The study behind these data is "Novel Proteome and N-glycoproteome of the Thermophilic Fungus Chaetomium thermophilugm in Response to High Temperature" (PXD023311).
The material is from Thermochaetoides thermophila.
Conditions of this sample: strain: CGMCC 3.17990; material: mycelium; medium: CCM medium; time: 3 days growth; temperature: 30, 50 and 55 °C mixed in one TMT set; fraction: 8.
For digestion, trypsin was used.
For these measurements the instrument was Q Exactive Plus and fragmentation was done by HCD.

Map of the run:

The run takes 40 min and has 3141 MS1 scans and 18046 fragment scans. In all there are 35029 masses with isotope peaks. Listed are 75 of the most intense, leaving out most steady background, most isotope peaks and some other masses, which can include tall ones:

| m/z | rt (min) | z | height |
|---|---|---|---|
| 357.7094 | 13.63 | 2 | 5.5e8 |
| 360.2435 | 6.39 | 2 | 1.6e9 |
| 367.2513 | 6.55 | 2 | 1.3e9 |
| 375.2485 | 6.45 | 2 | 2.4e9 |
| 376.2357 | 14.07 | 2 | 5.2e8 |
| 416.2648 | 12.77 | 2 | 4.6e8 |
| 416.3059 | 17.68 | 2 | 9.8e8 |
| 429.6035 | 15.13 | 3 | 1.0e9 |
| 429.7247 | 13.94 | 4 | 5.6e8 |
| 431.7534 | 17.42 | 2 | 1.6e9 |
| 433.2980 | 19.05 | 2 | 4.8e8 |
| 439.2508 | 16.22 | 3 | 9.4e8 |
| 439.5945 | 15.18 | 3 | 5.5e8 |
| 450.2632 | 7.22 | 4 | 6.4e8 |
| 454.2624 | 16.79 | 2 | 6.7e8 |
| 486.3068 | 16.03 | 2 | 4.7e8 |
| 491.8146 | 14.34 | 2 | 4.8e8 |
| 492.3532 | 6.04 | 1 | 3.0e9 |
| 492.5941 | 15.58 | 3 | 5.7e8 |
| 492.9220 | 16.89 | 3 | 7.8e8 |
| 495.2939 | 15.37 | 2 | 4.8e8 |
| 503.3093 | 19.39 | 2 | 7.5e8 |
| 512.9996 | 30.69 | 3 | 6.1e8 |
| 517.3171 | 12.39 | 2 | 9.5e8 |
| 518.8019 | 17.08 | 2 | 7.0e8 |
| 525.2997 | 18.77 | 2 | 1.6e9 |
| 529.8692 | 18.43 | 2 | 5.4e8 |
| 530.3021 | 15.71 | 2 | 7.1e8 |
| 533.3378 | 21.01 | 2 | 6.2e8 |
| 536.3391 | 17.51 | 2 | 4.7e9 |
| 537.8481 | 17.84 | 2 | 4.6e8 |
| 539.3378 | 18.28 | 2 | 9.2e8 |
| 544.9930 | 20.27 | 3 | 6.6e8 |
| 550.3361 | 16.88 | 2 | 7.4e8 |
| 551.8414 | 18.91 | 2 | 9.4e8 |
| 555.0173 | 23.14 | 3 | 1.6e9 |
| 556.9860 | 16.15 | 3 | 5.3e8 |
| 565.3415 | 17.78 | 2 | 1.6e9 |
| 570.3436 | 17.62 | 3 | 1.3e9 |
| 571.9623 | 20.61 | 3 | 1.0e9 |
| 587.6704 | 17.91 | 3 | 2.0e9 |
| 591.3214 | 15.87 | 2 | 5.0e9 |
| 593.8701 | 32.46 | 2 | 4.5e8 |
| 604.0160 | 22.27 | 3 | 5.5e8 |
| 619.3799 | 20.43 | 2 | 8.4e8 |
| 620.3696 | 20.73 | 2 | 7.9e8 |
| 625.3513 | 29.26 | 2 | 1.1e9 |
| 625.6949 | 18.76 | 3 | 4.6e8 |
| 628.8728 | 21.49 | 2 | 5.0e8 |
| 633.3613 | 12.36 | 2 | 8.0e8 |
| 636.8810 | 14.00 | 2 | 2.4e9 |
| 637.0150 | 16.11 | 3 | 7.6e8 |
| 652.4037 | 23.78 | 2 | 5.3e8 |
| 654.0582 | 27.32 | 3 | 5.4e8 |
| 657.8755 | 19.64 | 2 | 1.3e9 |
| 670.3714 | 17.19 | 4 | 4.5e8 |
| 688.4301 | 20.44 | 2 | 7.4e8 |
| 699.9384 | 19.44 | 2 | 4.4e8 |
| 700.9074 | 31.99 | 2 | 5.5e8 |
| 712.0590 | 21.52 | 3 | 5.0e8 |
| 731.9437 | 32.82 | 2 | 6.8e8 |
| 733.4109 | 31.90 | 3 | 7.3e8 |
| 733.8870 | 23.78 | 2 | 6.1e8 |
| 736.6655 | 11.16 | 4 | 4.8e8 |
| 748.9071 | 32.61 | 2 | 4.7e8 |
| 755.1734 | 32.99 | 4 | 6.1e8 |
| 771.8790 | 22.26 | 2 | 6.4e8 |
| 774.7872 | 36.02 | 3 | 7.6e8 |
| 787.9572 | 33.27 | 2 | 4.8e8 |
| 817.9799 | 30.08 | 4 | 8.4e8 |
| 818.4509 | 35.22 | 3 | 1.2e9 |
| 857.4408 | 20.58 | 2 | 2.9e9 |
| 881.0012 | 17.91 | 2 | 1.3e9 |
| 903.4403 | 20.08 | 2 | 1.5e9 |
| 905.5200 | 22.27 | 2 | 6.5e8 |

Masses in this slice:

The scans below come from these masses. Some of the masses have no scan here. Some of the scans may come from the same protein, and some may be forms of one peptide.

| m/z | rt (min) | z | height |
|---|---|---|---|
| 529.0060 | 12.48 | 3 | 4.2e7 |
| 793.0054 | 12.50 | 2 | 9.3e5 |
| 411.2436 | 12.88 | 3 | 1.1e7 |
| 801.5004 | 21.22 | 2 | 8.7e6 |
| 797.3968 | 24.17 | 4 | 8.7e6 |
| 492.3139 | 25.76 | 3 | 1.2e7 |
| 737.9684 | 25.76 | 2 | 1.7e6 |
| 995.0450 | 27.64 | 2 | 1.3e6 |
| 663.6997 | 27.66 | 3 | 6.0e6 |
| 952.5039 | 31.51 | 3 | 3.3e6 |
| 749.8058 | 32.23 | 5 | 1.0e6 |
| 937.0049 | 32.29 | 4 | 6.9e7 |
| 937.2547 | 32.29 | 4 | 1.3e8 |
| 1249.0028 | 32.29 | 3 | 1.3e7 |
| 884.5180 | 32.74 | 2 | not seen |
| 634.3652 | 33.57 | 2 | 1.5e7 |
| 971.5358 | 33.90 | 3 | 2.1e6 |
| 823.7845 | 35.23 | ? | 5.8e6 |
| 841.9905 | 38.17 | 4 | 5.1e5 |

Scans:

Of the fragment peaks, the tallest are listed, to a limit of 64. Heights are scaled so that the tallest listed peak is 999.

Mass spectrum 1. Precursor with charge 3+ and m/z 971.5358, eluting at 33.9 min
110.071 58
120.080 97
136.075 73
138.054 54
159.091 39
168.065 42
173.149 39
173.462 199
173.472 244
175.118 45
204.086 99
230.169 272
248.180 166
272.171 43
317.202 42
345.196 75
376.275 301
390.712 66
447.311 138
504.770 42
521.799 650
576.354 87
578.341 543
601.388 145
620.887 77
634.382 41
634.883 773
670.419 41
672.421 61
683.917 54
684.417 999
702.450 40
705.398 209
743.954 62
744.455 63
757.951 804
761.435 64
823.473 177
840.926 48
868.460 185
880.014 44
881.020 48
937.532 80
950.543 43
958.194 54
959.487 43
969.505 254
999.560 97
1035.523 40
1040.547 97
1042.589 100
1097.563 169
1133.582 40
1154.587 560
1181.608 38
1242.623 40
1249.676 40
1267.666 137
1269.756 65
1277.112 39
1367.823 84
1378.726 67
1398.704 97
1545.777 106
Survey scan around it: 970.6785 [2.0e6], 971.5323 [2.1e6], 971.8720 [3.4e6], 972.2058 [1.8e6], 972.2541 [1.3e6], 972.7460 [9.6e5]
Match: [+229.1629]-DK[+229.1629]PQDIIVFMIGGATYEEAK[+229.1629]
How sure: firm, 99%
Also possible: -
Protein: Vacuolar protein sorting-associated protein 45 (CTHT_0023980, G0S539, Chaetomium thermophilum)
Annotated peaks: 120.080 (F immonium) | 136.075 (Y immonium) | 230.169 (whole tag) | 317.202 (a1) | 345.196 (b1) | 376.275 (y1) | 447.311 (y2) | 521.799 (b5(2+)) | 576.354 (y3) | 578.341 (b6(2+)) | 634.883 (b7(2+)) | 684.417 (b8(2+)) | 702.450 (b2) | 705.398 (y4) | 757.951 (b9(2+)) | 823.473 (b10(2+)) | 868.460 (y5) | 880.014 (b11(2+)) | 969.505 (y6) | 1040.547 (y7) | 1042.589 (b5) | 1097.563 (y8) | 1154.587 (y9) | 1267.666 (y10) | 1367.823 (b8) | 1398.704 (y11) | 1545.777 (y12)

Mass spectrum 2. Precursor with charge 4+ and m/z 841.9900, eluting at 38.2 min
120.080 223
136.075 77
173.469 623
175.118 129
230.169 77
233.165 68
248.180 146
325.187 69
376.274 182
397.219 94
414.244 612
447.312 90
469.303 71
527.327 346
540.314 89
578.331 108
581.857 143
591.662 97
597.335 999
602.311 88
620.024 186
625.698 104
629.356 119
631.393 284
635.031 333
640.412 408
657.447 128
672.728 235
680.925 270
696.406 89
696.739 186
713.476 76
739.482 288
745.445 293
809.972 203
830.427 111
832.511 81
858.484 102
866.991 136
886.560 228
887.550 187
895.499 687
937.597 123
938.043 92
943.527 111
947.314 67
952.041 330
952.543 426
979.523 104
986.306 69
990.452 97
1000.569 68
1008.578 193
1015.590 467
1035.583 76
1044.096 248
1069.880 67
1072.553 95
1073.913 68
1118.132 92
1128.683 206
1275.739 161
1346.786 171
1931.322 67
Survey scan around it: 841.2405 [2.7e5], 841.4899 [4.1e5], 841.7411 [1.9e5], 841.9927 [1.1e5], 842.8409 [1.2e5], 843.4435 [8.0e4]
Match: [+229.1629]-K[+229.1629]AHAAPQVVEENGLLAFIEFVLLPAAR via the M+3 peak
How sure: firm, 99%
Also possible: -
Protein: Tyrosine--tRNA ligase (CTHT_0045260, G0S9B8, Chaetomium thermophilum)
Annotated peaks: 120.080 (F immonium) | 175.118 (y1) | 230.169 (whole tag) | 325.187 (internal PQV) | 397.219 (y4-17) | 414.244 (y4) | 469.303 (b5(2+)) | 527.327 (y5) | 540.314 (b11(3+)) | 578.331 (b12(3+)) | 581.857 (b7(2+)) | 597.335 (b13(3+)) | 631.393 (b8(2+)) | 635.031 (b14(3+)) | 640.412 (y6) | 672.728 (b15(3+)) | 680.925 (b9(2+)) | 696.406 (b16(3+)) | 696.739 (b16(3+)+i) | 739.482 (y7) | 745.445 (b10(2+)) | 809.972 (b11(2+)) | 858.484 (b12-17(2+)) | 866.991 (b12(2+)) | 886.560 (y8) | 895.499 (b13(2+)) | 937.597 (b5) | 943.527 (b14-17(2+)) | 952.041 (b14(2+)) | 952.543 (b14(2+)+i) | 1008.578 (b15(2+)) | 1015.590 (y9) | 1035.583 (b16-17(2+)) | 1044.096 (b16(2+)) | 1128.683 (y10) | 1275.739 (y11) | 1346.786 (y12)

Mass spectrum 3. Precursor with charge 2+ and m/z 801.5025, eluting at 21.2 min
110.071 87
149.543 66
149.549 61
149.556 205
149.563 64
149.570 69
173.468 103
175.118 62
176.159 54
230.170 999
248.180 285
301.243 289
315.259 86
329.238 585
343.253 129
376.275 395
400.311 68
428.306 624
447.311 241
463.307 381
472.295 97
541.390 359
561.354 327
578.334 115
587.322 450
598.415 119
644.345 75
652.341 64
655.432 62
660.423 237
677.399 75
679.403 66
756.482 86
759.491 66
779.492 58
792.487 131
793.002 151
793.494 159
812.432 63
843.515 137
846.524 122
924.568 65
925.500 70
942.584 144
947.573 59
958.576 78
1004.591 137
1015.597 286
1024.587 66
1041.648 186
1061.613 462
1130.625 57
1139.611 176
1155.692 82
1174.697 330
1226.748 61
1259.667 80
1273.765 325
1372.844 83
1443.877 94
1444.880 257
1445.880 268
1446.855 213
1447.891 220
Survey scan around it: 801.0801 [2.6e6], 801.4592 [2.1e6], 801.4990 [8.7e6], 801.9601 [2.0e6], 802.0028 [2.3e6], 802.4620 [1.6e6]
Match: [+229.1629]-VVLGGTSVVNAK[+229.1629]
How sure: firm, 99%
Also possible: -
Protein: Vacuolar protein sorting-associated protein 45 (CTHT_0023980, G0S539, Chaetomium thermophilum)
Annotated peaks: 230.170 (whole tag) | 301.243 (a1) | 329.238 (b1) | 376.275 (y1) | 400.311 (a2) | 428.306 (b2) | 447.311 (y2) | 541.390 (b3) | 561.354 (y3) | 598.415 (b4) | 655.432 (b5) | 660.423 (y4) | 756.482 (b6) | 759.491 (y5) | 843.515 (b7) | 846.524 (y6) | 924.568 (b8-18) | 942.584 (b8) | 947.573 (y7) | 1004.591 (y8) | 1041.648 (b9) | 1061.613 (y9) | 1155.692 (b10) | 1174.697 (y10) | 1273.765 (y11)

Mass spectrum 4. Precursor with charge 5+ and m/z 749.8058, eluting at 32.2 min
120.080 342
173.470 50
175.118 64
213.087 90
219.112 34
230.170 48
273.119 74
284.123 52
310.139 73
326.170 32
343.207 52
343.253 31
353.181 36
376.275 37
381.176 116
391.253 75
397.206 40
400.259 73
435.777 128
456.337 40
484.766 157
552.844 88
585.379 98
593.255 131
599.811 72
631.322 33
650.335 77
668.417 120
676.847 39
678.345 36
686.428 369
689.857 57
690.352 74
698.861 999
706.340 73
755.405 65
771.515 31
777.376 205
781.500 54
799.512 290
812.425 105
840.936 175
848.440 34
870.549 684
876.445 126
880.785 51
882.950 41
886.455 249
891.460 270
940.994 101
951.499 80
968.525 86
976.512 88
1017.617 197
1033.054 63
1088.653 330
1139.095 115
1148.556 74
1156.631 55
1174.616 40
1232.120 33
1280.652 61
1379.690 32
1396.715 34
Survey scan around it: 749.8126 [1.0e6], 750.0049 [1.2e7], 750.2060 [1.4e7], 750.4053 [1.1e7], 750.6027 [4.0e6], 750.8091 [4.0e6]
Match: [+229.1629]-LLETIAFAPPDAPDLAVTGNIPTTEPTSPSRPAR
How sure: firm, 99%
Also possible: -
Protein: N-acetyltransferase-like protein (CTHT_0064840, G0SG30, Chaetomium thermophilum)
Annotated peaks: 120.080 (F immonium) | 175.118 (y1) | 213.087 (internal PD) | 219.112 (internal AF) | 230.170 (whole tag) | 273.119 (internal TGN) | 284.123 (internal PDA) | 310.139 (internal PPD) | 326.170 (internal PDL) | 343.207 (y3) | 343.253 (b1) | 381.176 (internal APPD) | 397.206 (internal APDL) | 456.337 (b2) | 484.766 (y9(2+)) | 585.379 (b3) | 593.255 (internal PPDAPD) | 599.811 (y11(2+)) | 650.335 (y12(2+)) | 668.417 (b4-18) | 686.428 (b4) | 689.857 (y13-18(2+)) | 690.352 (y13-17(2+)) | 698.861 (y13(2+)) | 755.405 (y14(2+)) | 771.515 (a5) | 781.500 (b5-18) | 799.512 (b5) | 812.425 (y15(2+)) | 840.936 (y16(2+)) | 870.549 (b6) | 882.950 (y17-17(2+)) | 886.455 (y26(3+)) | 891.460 (y17(2+)) | 940.994 (y18(2+)) | 951.499 (y9-17) | 968.525 (y9) | 976.512 (y19(2+)) | 1017.617 (b7) | 1033.054 (y20(2+)) | 1088.653 (b8) | 1139.095 (y22(2+)) | 1174.616 (y23(2+)) | 1232.120 (y24(2+)) | 1280.652 (y25(2+)) | 1379.690 (y13-17) | 1396.715 (y13)

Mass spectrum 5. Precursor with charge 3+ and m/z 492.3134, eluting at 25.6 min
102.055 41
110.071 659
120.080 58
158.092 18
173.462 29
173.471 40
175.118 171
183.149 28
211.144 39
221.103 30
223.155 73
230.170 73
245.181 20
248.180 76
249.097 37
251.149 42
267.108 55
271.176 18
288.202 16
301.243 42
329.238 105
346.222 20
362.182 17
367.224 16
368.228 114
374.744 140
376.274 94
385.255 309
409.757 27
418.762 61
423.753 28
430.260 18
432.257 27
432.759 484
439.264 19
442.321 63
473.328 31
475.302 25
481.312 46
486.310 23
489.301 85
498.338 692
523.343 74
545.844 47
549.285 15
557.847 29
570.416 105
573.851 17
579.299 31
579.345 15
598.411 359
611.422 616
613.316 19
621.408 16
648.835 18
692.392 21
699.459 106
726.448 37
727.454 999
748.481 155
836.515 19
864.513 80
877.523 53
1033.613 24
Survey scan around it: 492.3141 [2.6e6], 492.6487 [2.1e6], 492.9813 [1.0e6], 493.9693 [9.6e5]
Match: [+229.1629]-VIGVEHILPLR
How sure: firm, 99%
Also possible: -
Protein: Uncharacterized protein (CTHT_0049630, G0SBB5, Chaetomium thermophilum)
Annotated peaks: 102.055 (E immonium) | 110.071 (H immonium) | 158.092 (y1-17) | 175.118 (y1) | 183.149 (internal LP-28) | 211.144 (internal LP) | 223.155 (internal HI-28) | 230.170 (whole tag) | 249.097 (internal EH-18) | 251.149 (internal HI) | 267.108 (internal EH) | 271.176 (y2-17) | 288.202 (y2) | 301.243 (a1) | 329.238 (b1) | 368.228 (y3-17) | 374.744 (y6(2+)) | 385.255 (y3) | 423.753 (b6-18(2+)) | 430.260 (y7-18(2+)) | 432.759 (b6(2+)) | 439.264 (y7(2+)) | 442.321 (b2) | 481.312 (y4-17) | 486.310 (precursor-18(3+)) | 489.301 (b7(2+)) | 498.338 (y4) | 545.844 (b8(2+)) | 570.416 (a4) | 573.851 (y10(2+)) | 598.411 (b4) | 611.422 (y5) | 699.459 (a5) | 727.454 (b5) | 748.481 (y6) | 836.515 (a6) | 864.513 (b6) | 877.523 (y7) | 1033.613 (y9)

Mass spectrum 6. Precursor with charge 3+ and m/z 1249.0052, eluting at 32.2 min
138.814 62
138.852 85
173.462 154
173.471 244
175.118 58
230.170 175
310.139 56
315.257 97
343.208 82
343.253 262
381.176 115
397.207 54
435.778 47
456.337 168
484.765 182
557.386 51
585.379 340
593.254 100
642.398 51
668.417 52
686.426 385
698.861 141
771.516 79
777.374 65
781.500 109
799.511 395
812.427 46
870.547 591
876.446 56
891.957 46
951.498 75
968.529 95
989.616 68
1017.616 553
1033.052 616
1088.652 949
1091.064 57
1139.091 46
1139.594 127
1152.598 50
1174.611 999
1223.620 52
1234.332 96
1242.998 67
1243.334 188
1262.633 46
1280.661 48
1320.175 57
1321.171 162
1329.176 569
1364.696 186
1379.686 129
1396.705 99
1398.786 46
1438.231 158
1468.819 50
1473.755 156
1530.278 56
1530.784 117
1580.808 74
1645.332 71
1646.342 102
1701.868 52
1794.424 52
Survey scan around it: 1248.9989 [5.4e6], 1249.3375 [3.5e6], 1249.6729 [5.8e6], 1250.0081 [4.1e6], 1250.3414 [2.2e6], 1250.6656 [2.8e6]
The same neutral mass as scan 4, in a different charge state and at about the same time. The peaks in common include that scan's y9(2+), y13, y13(2+), y15(2+), y20(2+), y22(2+), y23(2+) and y25(2+).
Match: [+229.1629]-LLETIAFAPPDAPDLAVTGNIPTTEPTSPSRPAR
How sure: firm, 99%
Also possible: -
Protein: N-acetyltransferase-like protein (CTHT_0064840, G0SG30, Chaetomium thermophilum)
Annotated peaks: 175.118 (y1) | 230.170 (whole tag) | 310.139 (internal PPD) | 315.257 (a1) | 343.208 (y3) | 343.253 (b1) | 381.176 (internal APPD) | 397.207 (internal APDL) | 456.337 (b2) | 484.765 (y9(2+)) | 557.386 (a3) | 585.379 (b3) | 593.254 (internal PPDAPD) | 668.417 (b4-18) | 686.426 (b4) | 698.861 (y13(2+)) | 771.516 (a5) | 781.500 (b5-18) | 799.511 (b5) | 812.427 (y15(2+)) | 870.547 (b6) | 951.498 (y9-17) | 968.529 (y9) | 989.616 (a7) | 1017.616 (b7) | 1033.052 (y20(2+)) | 1088.652 (b8) | 1139.091 (y22(2+)) | 1174.611 (y23(2+)) | 1223.620 (y24-17(2+)) | 1242.998 (precursor-18(3+)) | 1243.334 (precursor-17(3+)) | 1280.661 (y25(2+)) | 1320.175 (y26-18(2+)) | 1329.176 (y26(2+)) | 1364.696 (y27(2+)) | 1379.686 (y13-17) | 1396.705 (y13) | 1438.231 (y28(2+)) | 1468.819 (b12) | 1473.755 (y29(2+)) | 1530.278 (y30(2+)) | 1530.784 (y30(2+)+i) | 1580.808 (y31(2+)) | 1645.332 (y32(2+)) | 1701.868 (y33(2+))

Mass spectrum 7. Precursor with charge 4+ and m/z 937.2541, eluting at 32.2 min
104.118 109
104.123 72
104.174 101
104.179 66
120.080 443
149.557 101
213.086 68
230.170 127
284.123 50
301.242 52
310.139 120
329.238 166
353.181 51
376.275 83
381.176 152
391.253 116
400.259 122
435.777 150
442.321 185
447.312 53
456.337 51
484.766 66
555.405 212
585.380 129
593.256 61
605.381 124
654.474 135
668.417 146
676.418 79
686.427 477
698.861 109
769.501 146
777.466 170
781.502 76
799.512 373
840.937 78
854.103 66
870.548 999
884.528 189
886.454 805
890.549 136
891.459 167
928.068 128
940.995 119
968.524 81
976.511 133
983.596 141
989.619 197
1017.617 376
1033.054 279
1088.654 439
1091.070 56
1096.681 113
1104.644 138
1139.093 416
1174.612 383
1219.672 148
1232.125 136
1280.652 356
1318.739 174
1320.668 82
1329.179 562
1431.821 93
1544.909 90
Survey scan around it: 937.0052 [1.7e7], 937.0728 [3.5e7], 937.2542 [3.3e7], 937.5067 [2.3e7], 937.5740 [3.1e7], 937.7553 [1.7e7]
Match: [+229.1629]-LLETIAFAPPDAPDLAVTGNIPTTEPTSPSRPAR via the M+1 peak
How sure: firm, 99%
Also possible: -
Protein: N-acetyltransferase-like protein (CTHT_0064840, G0SG30, Chaetomium thermophilum)
Annotated peaks: 120.080 (F immonium) | 213.086 (internal PD) | 230.170 (whole tag) | 284.123 (internal PDA) | 310.139 (internal PPD) | 381.176 (internal APPD) | 456.337 (b2) | 484.766 (y9(2+)) | 585.380 (b3) | 593.256 (internal PPDAPD) | 668.417 (b4-18) | 686.427 (b4) | 698.861 (y13(2+)) | 781.502 (b5-18) | 799.512 (b5) | 840.937 (y16(2+)) | 854.103 (y25(3+)) | 870.548 (b6) | 886.454 (y26(3+)) | 891.459 (y17(2+)) | 940.995 (y18(2+)) | 968.524 (y9) | 976.511 (y19(2+)) | 989.619 (a7) | 1017.617 (b7) | 1033.054 (y20(2+)) | 1088.654 (b8) | 1139.093 (y22(2+)) | 1174.612 (y23(2+)) | 1232.125 (y24(2+)) | 1280.652 (y25(2+)) | 1320.668 (y26-17(2+)) | 1329.179 (y26(2+))

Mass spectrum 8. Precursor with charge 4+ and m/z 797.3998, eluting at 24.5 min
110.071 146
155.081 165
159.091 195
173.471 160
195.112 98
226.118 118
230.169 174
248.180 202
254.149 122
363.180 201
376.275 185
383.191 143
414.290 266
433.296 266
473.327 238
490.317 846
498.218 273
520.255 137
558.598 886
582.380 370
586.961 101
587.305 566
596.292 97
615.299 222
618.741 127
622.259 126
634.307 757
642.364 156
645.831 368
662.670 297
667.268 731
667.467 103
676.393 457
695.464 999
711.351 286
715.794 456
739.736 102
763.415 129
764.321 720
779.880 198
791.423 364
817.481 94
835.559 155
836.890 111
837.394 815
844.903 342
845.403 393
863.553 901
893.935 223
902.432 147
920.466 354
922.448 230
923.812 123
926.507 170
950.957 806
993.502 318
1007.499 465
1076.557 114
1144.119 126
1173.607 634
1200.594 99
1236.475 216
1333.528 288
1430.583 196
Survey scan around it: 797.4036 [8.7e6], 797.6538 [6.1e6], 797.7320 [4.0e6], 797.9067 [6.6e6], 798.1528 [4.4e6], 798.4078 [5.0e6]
Match: [+229.1629]-K[+229.1629]DDTQEDMHDIGGIPGVEDWGGK[+229.1629]
How sure: firm, 99%
Also possible: -
Protein: Putative GTP-binding protein (CTHT_0013010, G0S1B5, Chaetomium thermophilum)
Annotated peaks: 110.071 (H immonium) | 155.081 (internal PG) | 159.091 (W immonium) | 230.169 (whole tag) | 254.149 (internal PGV) | 376.275 (y1) | 383.191 (internal PGVE) | 433.296 (y2) | 490.317 (y3) | 498.218 (internal PGVED) | 520.255 (b9(3+)) | 558.598 (b10(3+)) | 587.305 (y9(2+)) | 596.292 (b11(3+)) | 615.299 (b12(3+)) | 634.307 (b13(3+)) | 645.831 (b7(2+)) | 676.393 (y4) | 711.351 (b8(2+)) | 779.880 (b9(2+)) | 791.423 (y5) | 817.481 (b3) | 837.394 (b10(2+)) | 893.935 (b11(2+)) | 920.466 (y6) | 922.448 (b12(2+)) | 950.957 (b13(2+)) | 1007.499 (b14(2+)) | 1076.557 (y8) | 1173.607 (y9)

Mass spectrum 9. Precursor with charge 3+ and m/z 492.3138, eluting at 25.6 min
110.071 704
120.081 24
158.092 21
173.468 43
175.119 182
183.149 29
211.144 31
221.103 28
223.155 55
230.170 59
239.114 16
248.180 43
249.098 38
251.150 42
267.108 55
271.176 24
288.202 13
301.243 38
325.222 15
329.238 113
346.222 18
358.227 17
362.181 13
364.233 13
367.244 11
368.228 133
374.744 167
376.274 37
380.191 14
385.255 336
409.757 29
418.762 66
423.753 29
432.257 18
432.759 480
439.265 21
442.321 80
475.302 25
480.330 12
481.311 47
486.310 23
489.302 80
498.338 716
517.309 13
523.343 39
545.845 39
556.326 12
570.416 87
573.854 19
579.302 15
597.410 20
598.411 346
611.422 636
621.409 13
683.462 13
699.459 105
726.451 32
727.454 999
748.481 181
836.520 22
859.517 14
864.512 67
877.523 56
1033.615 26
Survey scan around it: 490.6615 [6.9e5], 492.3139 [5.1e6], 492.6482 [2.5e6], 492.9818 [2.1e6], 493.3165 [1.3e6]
Same precursor as scan 5 and at about the same time. Recurring here: that scan's y4, y5, y6, y6(2+), y7, y7(2+), y9 and y10(2+).
Match: [+229.1629]-VIGVEHILPLR
How sure: firm, 99%
Also possible: -
Protein: Uncharacterized protein (CTHT_0049630, G0SBB5, Chaetomium thermophilum)
Annotated peaks: 110.071 (H immonium) | 158.092 (y1-17) | 175.119 (y1) | 183.149 (internal LP-28) | 211.144 (internal LP) | 223.155 (internal HI-28) | 230.170 (whole tag) | 239.114 (internal EH-28) | 249.098 (internal EH-18) | 251.150 (internal HI) | 267.108 (internal EH) | 271.176 (y2-17) | 288.202 (y2) | 301.243 (a1) | 329.238 (b1) | 362.181 (internal EHI-18) | 364.233 (internal HIL) | 367.244 (y3-18) | 368.228 (y3-17) | 374.744 (y6(2+)) | 380.191 (internal EHI) | 385.255 (y3) | 423.753 (b6-18(2+)) | 432.759 (b6(2+)) | 439.265 (y7(2+)) | 442.321 (b2) | 480.330 (y4-18) | 481.311 (y4-17) | 486.310 (precursor-18(3+)) | 489.302 (b7(2+)) | 498.338 (y4) | 517.309 (y9(2+)) | 545.845 (b8(2+)) | 570.416 (a4) | 573.854 (y10(2+)) | 598.411 (b4) | 611.422 (y5) | 699.459 (a5) | 727.454 (b5) | 748.481 (y6) | 836.520 (a6) | 859.517 (y7-18) | 864.512 (b6) | 877.523 (y7) | 1033.615 (y9)

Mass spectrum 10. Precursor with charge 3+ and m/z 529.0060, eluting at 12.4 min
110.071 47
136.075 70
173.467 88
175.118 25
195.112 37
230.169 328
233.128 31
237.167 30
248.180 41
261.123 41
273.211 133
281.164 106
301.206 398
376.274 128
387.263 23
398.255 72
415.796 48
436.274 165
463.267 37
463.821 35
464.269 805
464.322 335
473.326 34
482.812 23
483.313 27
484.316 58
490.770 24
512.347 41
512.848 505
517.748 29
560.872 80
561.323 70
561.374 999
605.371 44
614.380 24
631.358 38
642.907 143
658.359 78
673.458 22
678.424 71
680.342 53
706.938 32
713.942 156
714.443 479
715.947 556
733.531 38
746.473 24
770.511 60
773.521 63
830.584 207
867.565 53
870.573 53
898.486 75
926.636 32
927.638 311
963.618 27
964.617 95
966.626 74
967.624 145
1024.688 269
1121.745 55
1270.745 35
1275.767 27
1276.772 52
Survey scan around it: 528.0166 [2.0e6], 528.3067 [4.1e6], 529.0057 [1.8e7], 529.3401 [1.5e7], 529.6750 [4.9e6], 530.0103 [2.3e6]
Match: [+229.1629]-AYPPPPK[+229.1629]K[+229.1629]
How sure: firm, 99%
Also possible: -
Protein: Tyrosine--tRNA ligase (CTHT_0045260, G0S9B8, Chaetomium thermophilum)
Annotated peaks: 136.075 (Y immonium) | 195.112 (internal PP) | 230.169 (whole tag) | 233.128 (internal YP-28) | 261.123 (internal YP) | 273.211 (a1) | 301.206 (b1) | 376.274 (y1) | 415.796 (y3(2+)) | 436.274 (a2) | 464.269 (b2) | 464.322 (y4(2+)) | 512.848 (y5(2+)) | 561.323 (b3) | 561.374 (y6(2+)) | 605.371 (b7(2+)) | 642.907 (y7(2+)) | 733.531 (y2) | 746.473 (internal PPPPK[+229.1629]) | 830.584 (y3) | 927.638 (y4) | 1024.688 (y5) | 1121.745 (y6)

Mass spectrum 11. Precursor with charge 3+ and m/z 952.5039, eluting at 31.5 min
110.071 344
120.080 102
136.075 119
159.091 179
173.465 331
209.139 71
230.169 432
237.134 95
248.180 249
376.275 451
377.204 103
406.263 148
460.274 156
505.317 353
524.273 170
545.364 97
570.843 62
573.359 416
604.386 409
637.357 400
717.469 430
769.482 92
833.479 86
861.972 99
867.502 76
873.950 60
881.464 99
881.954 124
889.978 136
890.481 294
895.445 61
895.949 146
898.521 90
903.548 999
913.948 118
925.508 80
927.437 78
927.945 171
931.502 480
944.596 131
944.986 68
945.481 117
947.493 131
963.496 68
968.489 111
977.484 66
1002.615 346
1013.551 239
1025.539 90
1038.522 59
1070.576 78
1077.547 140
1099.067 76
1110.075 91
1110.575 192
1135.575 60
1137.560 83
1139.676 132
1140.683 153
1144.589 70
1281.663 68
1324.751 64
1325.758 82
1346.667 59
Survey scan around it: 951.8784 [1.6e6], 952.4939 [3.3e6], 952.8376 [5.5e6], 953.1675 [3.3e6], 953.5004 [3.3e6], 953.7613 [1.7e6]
Match: [+229.1629]-M[+15.9949]FIPVEDGPGGWGQHVWLVEK[+229.1629]
How sure: firm, 99%
Also possible: -
Protein: Uncharacterized protein (CTHT_0049630, G0SBB5, Chaetomium thermophilum)
Annotated peaks: 110.071 (H immonium) | 120.080 (F immonium) | 159.091 (W immonium) | 209.139 (internal HV-28) | 230.169 (whole tag) | 237.134 (internal HV) | 376.275 (y1) | 377.204 (b1) | 460.274 (b2-64) | 505.317 (y2) | 524.273 (b2) | 573.359 (b3-64) | 604.386 (y3) | 637.357 (b3) | 717.469 (y4) | 769.482 (b5-64) | 833.479 (b5) | 881.464 (y14-17(2+)) | 889.978 (y14(2+)) | 898.521 (b6-64) | 903.548 (y5) | 927.437 (b15(2+)) | 927.945 (b15(2+)+i) | 947.493 (y15(2+)) | 1002.615 (y6) | 1013.551 (b7-64) | 1070.576 (b8-64) | 1077.547 (b7) | 1110.075 (y18(2+)) | 1110.575 (y18(2+)+i) | 1139.676 (y7) | 1140.683 (y7+i) | 1281.663 (b11-64) | 1324.751 (y9) | 1325.758 (y9+i)

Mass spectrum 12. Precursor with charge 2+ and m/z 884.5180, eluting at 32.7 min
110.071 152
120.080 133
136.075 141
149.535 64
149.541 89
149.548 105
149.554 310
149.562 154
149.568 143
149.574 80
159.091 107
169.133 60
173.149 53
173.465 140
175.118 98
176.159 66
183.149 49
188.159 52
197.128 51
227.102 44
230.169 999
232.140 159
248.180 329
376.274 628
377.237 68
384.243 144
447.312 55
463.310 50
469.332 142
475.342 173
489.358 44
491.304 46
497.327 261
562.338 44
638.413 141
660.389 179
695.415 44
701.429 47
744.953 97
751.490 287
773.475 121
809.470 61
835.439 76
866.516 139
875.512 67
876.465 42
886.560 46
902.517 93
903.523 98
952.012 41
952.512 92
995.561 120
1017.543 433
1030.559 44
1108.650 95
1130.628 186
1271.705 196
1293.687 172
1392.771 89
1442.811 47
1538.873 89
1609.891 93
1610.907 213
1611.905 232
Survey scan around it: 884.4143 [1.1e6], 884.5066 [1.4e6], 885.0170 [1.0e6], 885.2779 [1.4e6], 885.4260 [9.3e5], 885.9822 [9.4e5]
Match: [+229.1629]-PGIYLEDLYVK[+229.1629]
How sure: firm, 99%
Also possible: -
Protein: N-acetyltransferase-like protein (CTHT_0064840, G0SG30, Chaetomium thermophilum)
Annotated peaks: 136.075 (Y immonium) | 230.169 (whole tag) | 376.274 (y1) | 384.243 (b2) | 469.332 (a3) | 475.342 (y2) | 497.327 (b3) | 660.389 (b4) | 751.490 (y4) | 773.475 (b5) | 866.516 (y5) | 875.512 (precursor-18(2+)) | 902.517 (b6) | 903.523 (b6+i) | 995.561 (y6) | 1017.543 (b7) | 1108.650 (y7) | 1130.628 (b8) | 1271.705 (y8) | 1293.687 (b9) | 1392.771 (b10)

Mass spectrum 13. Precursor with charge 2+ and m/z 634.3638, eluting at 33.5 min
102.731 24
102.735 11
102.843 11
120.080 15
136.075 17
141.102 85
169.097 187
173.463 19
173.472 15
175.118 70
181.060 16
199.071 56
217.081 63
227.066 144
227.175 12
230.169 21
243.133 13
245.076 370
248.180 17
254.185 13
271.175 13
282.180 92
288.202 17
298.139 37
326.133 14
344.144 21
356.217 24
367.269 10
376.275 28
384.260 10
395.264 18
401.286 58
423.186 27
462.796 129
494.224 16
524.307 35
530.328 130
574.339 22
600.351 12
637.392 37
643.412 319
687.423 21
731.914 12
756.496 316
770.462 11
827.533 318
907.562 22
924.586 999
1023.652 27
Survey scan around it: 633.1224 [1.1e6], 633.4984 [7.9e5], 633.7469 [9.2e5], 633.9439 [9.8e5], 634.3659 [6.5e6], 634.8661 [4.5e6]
Match: EDVPAILELIR
How sure: firm, 99%
Also possible: -
Protein: N-acetyltransferase-like protein (CTHT_0064840, G0SG30, Chaetomium thermophilum)
Annotated peaks: 141.102 (internal PA-28) | 169.097 (internal PA) | 175.118 (y1) | 217.081 (a2) | 227.066 (b2-18) | 227.175 (internal IL) | 243.133 (internal LE) | 245.076 (b2) | 271.175 (y2-17) | 282.180 (internal PAI) | 288.202 (y2) | 326.133 (b3-18) | 344.144 (b3) | 356.217 (internal ILE) | 384.260 (y3-17) | 395.264 (internal PAIL) | 401.286 (y3) | 423.186 (b4-18) | 462.796 (y8(2+)) | 494.224 (b5-18) | 524.307 (internal PAILE) | 530.328 (y4) | 637.392 (internal PAILEL) | 643.412 (y5) | 756.496 (y6) | 827.533 (y7) | 907.562 (y8-17) | 924.586 (y8) | 1023.652 (y9)

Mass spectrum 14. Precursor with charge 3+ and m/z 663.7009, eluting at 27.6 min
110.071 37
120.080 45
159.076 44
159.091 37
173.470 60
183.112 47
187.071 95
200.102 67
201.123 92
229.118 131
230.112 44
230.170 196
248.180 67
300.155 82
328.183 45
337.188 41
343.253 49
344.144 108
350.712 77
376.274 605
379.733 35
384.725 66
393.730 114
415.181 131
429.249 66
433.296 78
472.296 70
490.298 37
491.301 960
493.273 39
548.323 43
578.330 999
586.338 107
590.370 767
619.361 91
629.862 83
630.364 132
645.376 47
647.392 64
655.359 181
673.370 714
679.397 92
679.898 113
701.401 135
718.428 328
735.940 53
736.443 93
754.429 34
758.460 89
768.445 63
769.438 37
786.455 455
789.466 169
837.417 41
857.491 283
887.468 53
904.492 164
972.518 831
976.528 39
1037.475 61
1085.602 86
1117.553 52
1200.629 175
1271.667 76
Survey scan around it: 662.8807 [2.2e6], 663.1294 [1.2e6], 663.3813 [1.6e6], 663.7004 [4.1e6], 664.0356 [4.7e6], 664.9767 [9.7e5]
Match: [+229.1629]-IENSIADLDAQVDK[+229.1629]
How sure: firm, 99%
Also possible: -
Protein: Uncharacterized protein (CTHT_0015210, G0S1X7, Chaetomium thermophilum)
Annotated peaks: 159.076 (internal AD-28) | 183.112 (internal SI-18) | 187.071 (internal AD) | 200.102 (internal AQ) | 201.123 (internal SI) | 229.118 (internal DL) | 230.170 (whole tag) | 300.155 (internal IAD) | 343.253 (b1) | 344.144 (internal DLD) | 350.712 (y4-18(2+)) | 376.274 (y1) | 415.181 (internal ADLD) | 472.296 (b2) | 491.301 (y2) | 586.338 (b3) | 590.370 (y3) | 645.376 (a4) | 655.359 (b4-18) | 673.370 (b4) | 701.401 (y4-17) | 718.428 (y4) | 758.460 (a5) | 768.445 (b5-18) | 786.455 (b5) | 789.466 (y5) | 857.491 (b6) | 887.468 (y6-17) | 904.492 (y6) | 972.518 (b7) | 1085.602 (b8) | 1200.629 (b9) | 1271.667 (b10)

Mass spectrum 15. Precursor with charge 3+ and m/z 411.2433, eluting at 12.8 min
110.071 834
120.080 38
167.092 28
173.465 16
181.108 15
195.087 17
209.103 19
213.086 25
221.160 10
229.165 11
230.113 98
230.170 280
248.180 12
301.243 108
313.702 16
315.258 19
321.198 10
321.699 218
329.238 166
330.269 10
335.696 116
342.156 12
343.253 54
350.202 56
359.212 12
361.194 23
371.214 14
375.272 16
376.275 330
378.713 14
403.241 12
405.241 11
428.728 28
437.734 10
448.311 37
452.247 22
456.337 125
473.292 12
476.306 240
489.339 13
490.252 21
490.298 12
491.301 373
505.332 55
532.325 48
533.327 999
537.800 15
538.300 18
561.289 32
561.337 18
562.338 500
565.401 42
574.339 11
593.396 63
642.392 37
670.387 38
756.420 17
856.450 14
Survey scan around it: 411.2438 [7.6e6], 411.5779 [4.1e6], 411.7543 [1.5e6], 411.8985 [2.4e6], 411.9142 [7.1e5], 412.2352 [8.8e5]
Match: [+229.1629]-VFGHADK[+229.1629]
How sure: firm, 99%
Also possible: -
Protein: TOG domain-containing protein (CTHT_0020330, G0S3A7, Chaetomium thermophilum)
Annotated peaks: 110.071 (H immonium) | 120.080 (F immonium) | 167.092 (internal GH-28) | 181.108 (internal HA-28) | 195.087 (internal GH) | 209.103 (internal HA) | 230.170 (whole tag) | 301.243 (a1) | 329.238 (b1) | 335.696 (b4(2+)) | 342.156 (internal FGH) | 350.202 (y4(2+)) | 371.214 (b5(2+)) | 376.275 (y1) | 378.713 (y5(2+)) | 405.241 (precursor-18(3+)) | 428.728 (b6(2+)) | 448.311 (a2) | 452.247 (y6(2+)) | 473.292 (y2-18) | 476.306 (b2) | 491.301 (y2) | 505.332 (a3) | 533.327 (b3) | 562.338 (y3) | 642.392 (a4) | 670.387 (b4) | 756.420 (y5) | 856.450 (b6)

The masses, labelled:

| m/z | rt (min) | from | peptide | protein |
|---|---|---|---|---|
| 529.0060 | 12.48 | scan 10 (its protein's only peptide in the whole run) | [+229.1629]-AYPPPPK[+229.1629]K[+229.1629] | Tyrosine--tRNA ligase (G0S9B8) (rests on one peptide) |
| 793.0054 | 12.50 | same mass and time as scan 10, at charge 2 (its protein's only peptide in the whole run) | [+229.1629]-AYPPPPK[+229.1629]K[+229.1629] | Tyrosine--tRNA ligase (G0S9B8) (rests on one peptide) |
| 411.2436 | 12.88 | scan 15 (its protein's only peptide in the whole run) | [+229.1629]-VFGHADK[+229.1629] | TOG domain-containing protein (G0S3A7) (rests on one peptide) |
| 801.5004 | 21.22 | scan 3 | [+229.1629]-VVLGGTSVVNAK[+229.1629] | Vacuolar protein sorting-associated protein 45 (G0S539) |
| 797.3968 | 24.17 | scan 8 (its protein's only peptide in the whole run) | [+229.1629]-K[+229.1629]DDTQEDMHDIGGIPGVEDWGGK[+229.1629] | Putative GTP-binding protein (G0S1B5) (rests on one peptide) |
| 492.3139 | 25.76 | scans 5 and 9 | [+229.1629]-VIGVEHILPLR | Uncharacterized protein (G0SBB5) |
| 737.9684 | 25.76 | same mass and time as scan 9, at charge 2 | [+229.1629]-VIGVEHILPLR | Uncharacterized protein (G0SBB5) |
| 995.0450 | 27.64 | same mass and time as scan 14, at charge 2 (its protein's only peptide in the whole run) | [+229.1629]-IENSIADLDAQVDK[+229.1629] | Uncharacterized protein (G0S1X7) (rests on one peptide) |
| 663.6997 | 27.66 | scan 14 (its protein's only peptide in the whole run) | [+229.1629]-IENSIADLDAQVDK[+229.1629] | Uncharacterized protein (G0S1X7) (rests on one peptide) |
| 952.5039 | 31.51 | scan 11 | [+229.1629]-M[+15.9949]FIPVEDGPGGWGQHVWLVEK[+229.1629] | Uncharacterized protein (G0SBB5) |
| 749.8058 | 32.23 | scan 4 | [+229.1629]-LLETIAFAPPDAPDLAVTGNIPTTEPTSPSRPAR | N-acetyltransferase-like protein (G0SG30) |
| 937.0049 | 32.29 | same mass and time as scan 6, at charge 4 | [+229.1629]-LLETIAFAPPDAPDLAVTGNIPTTEPTSPSRPAR | N-acetyltransferase-like protein (G0SG30) |
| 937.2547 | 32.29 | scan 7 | [+229.1629]-LLETIAFAPPDAPDLAVTGNIPTTEPTSPSRPAR via the M+1 peak | N-acetyltransferase-like protein (G0SG30) |
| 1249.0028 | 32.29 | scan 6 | [+229.1629]-LLETIAFAPPDAPDLAVTGNIPTTEPTSPSRPAR | N-acetyltransferase-like protein (G0SG30) |
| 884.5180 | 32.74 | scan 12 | [+229.1629]-PGIYLEDLYVK[+229.1629] | N-acetyltransferase-like protein (G0SG30) |
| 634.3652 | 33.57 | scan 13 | EDVPAILELIR | N-acetyltransferase-like protein (G0SG30) |
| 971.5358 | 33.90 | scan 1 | [+229.1629]-DK[+229.1629]PQDIIVFMIGGATYEEAK[+229.1629] | Vacuolar protein sorting-associated protein 45 (G0S539) |
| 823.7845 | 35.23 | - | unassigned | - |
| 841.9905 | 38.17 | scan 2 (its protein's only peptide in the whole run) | [+229.1629]-K[+229.1629]AHAAPQVVEENGLLAFIEFVLLPAAR via the M+3 peak | Tyrosine--tRNA ligase (G0S9B8) (rests on one peptide) |

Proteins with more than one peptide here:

- Scans 1 and 3: 2 peptides of Vacuolar protein sorting-associated protein 45 (CTHT_0023980, G0S539, Chaetomium thermophilum). These scans cover residues 545-564 and 578-589 of its 624 residues.
- Scans 2 and 10: 2 peptides of Tyrosine--tRNA ligase (CTHT_0045260, G0S9B8, Chaetomium thermophilum). These scans cover residues 247-273 and 346-353 of its 399 residues.
- Scans 4, 6, 7, 12 and 13: 3 peptides of N-acetyltransferase-like protein (CTHT_0064840, G0SG30, Chaetomium thermophilum). These scans cover residues 13-23, 42-75 and 103-113 of its 185 residues.
- Scans 5, 9 and 11: 2 peptides of Uncharacterized protein (CTHT_0049630, G0SBB5, Chaetomium thermophilum). These scans cover residues 460-470 and 539-559 of its 585 residues.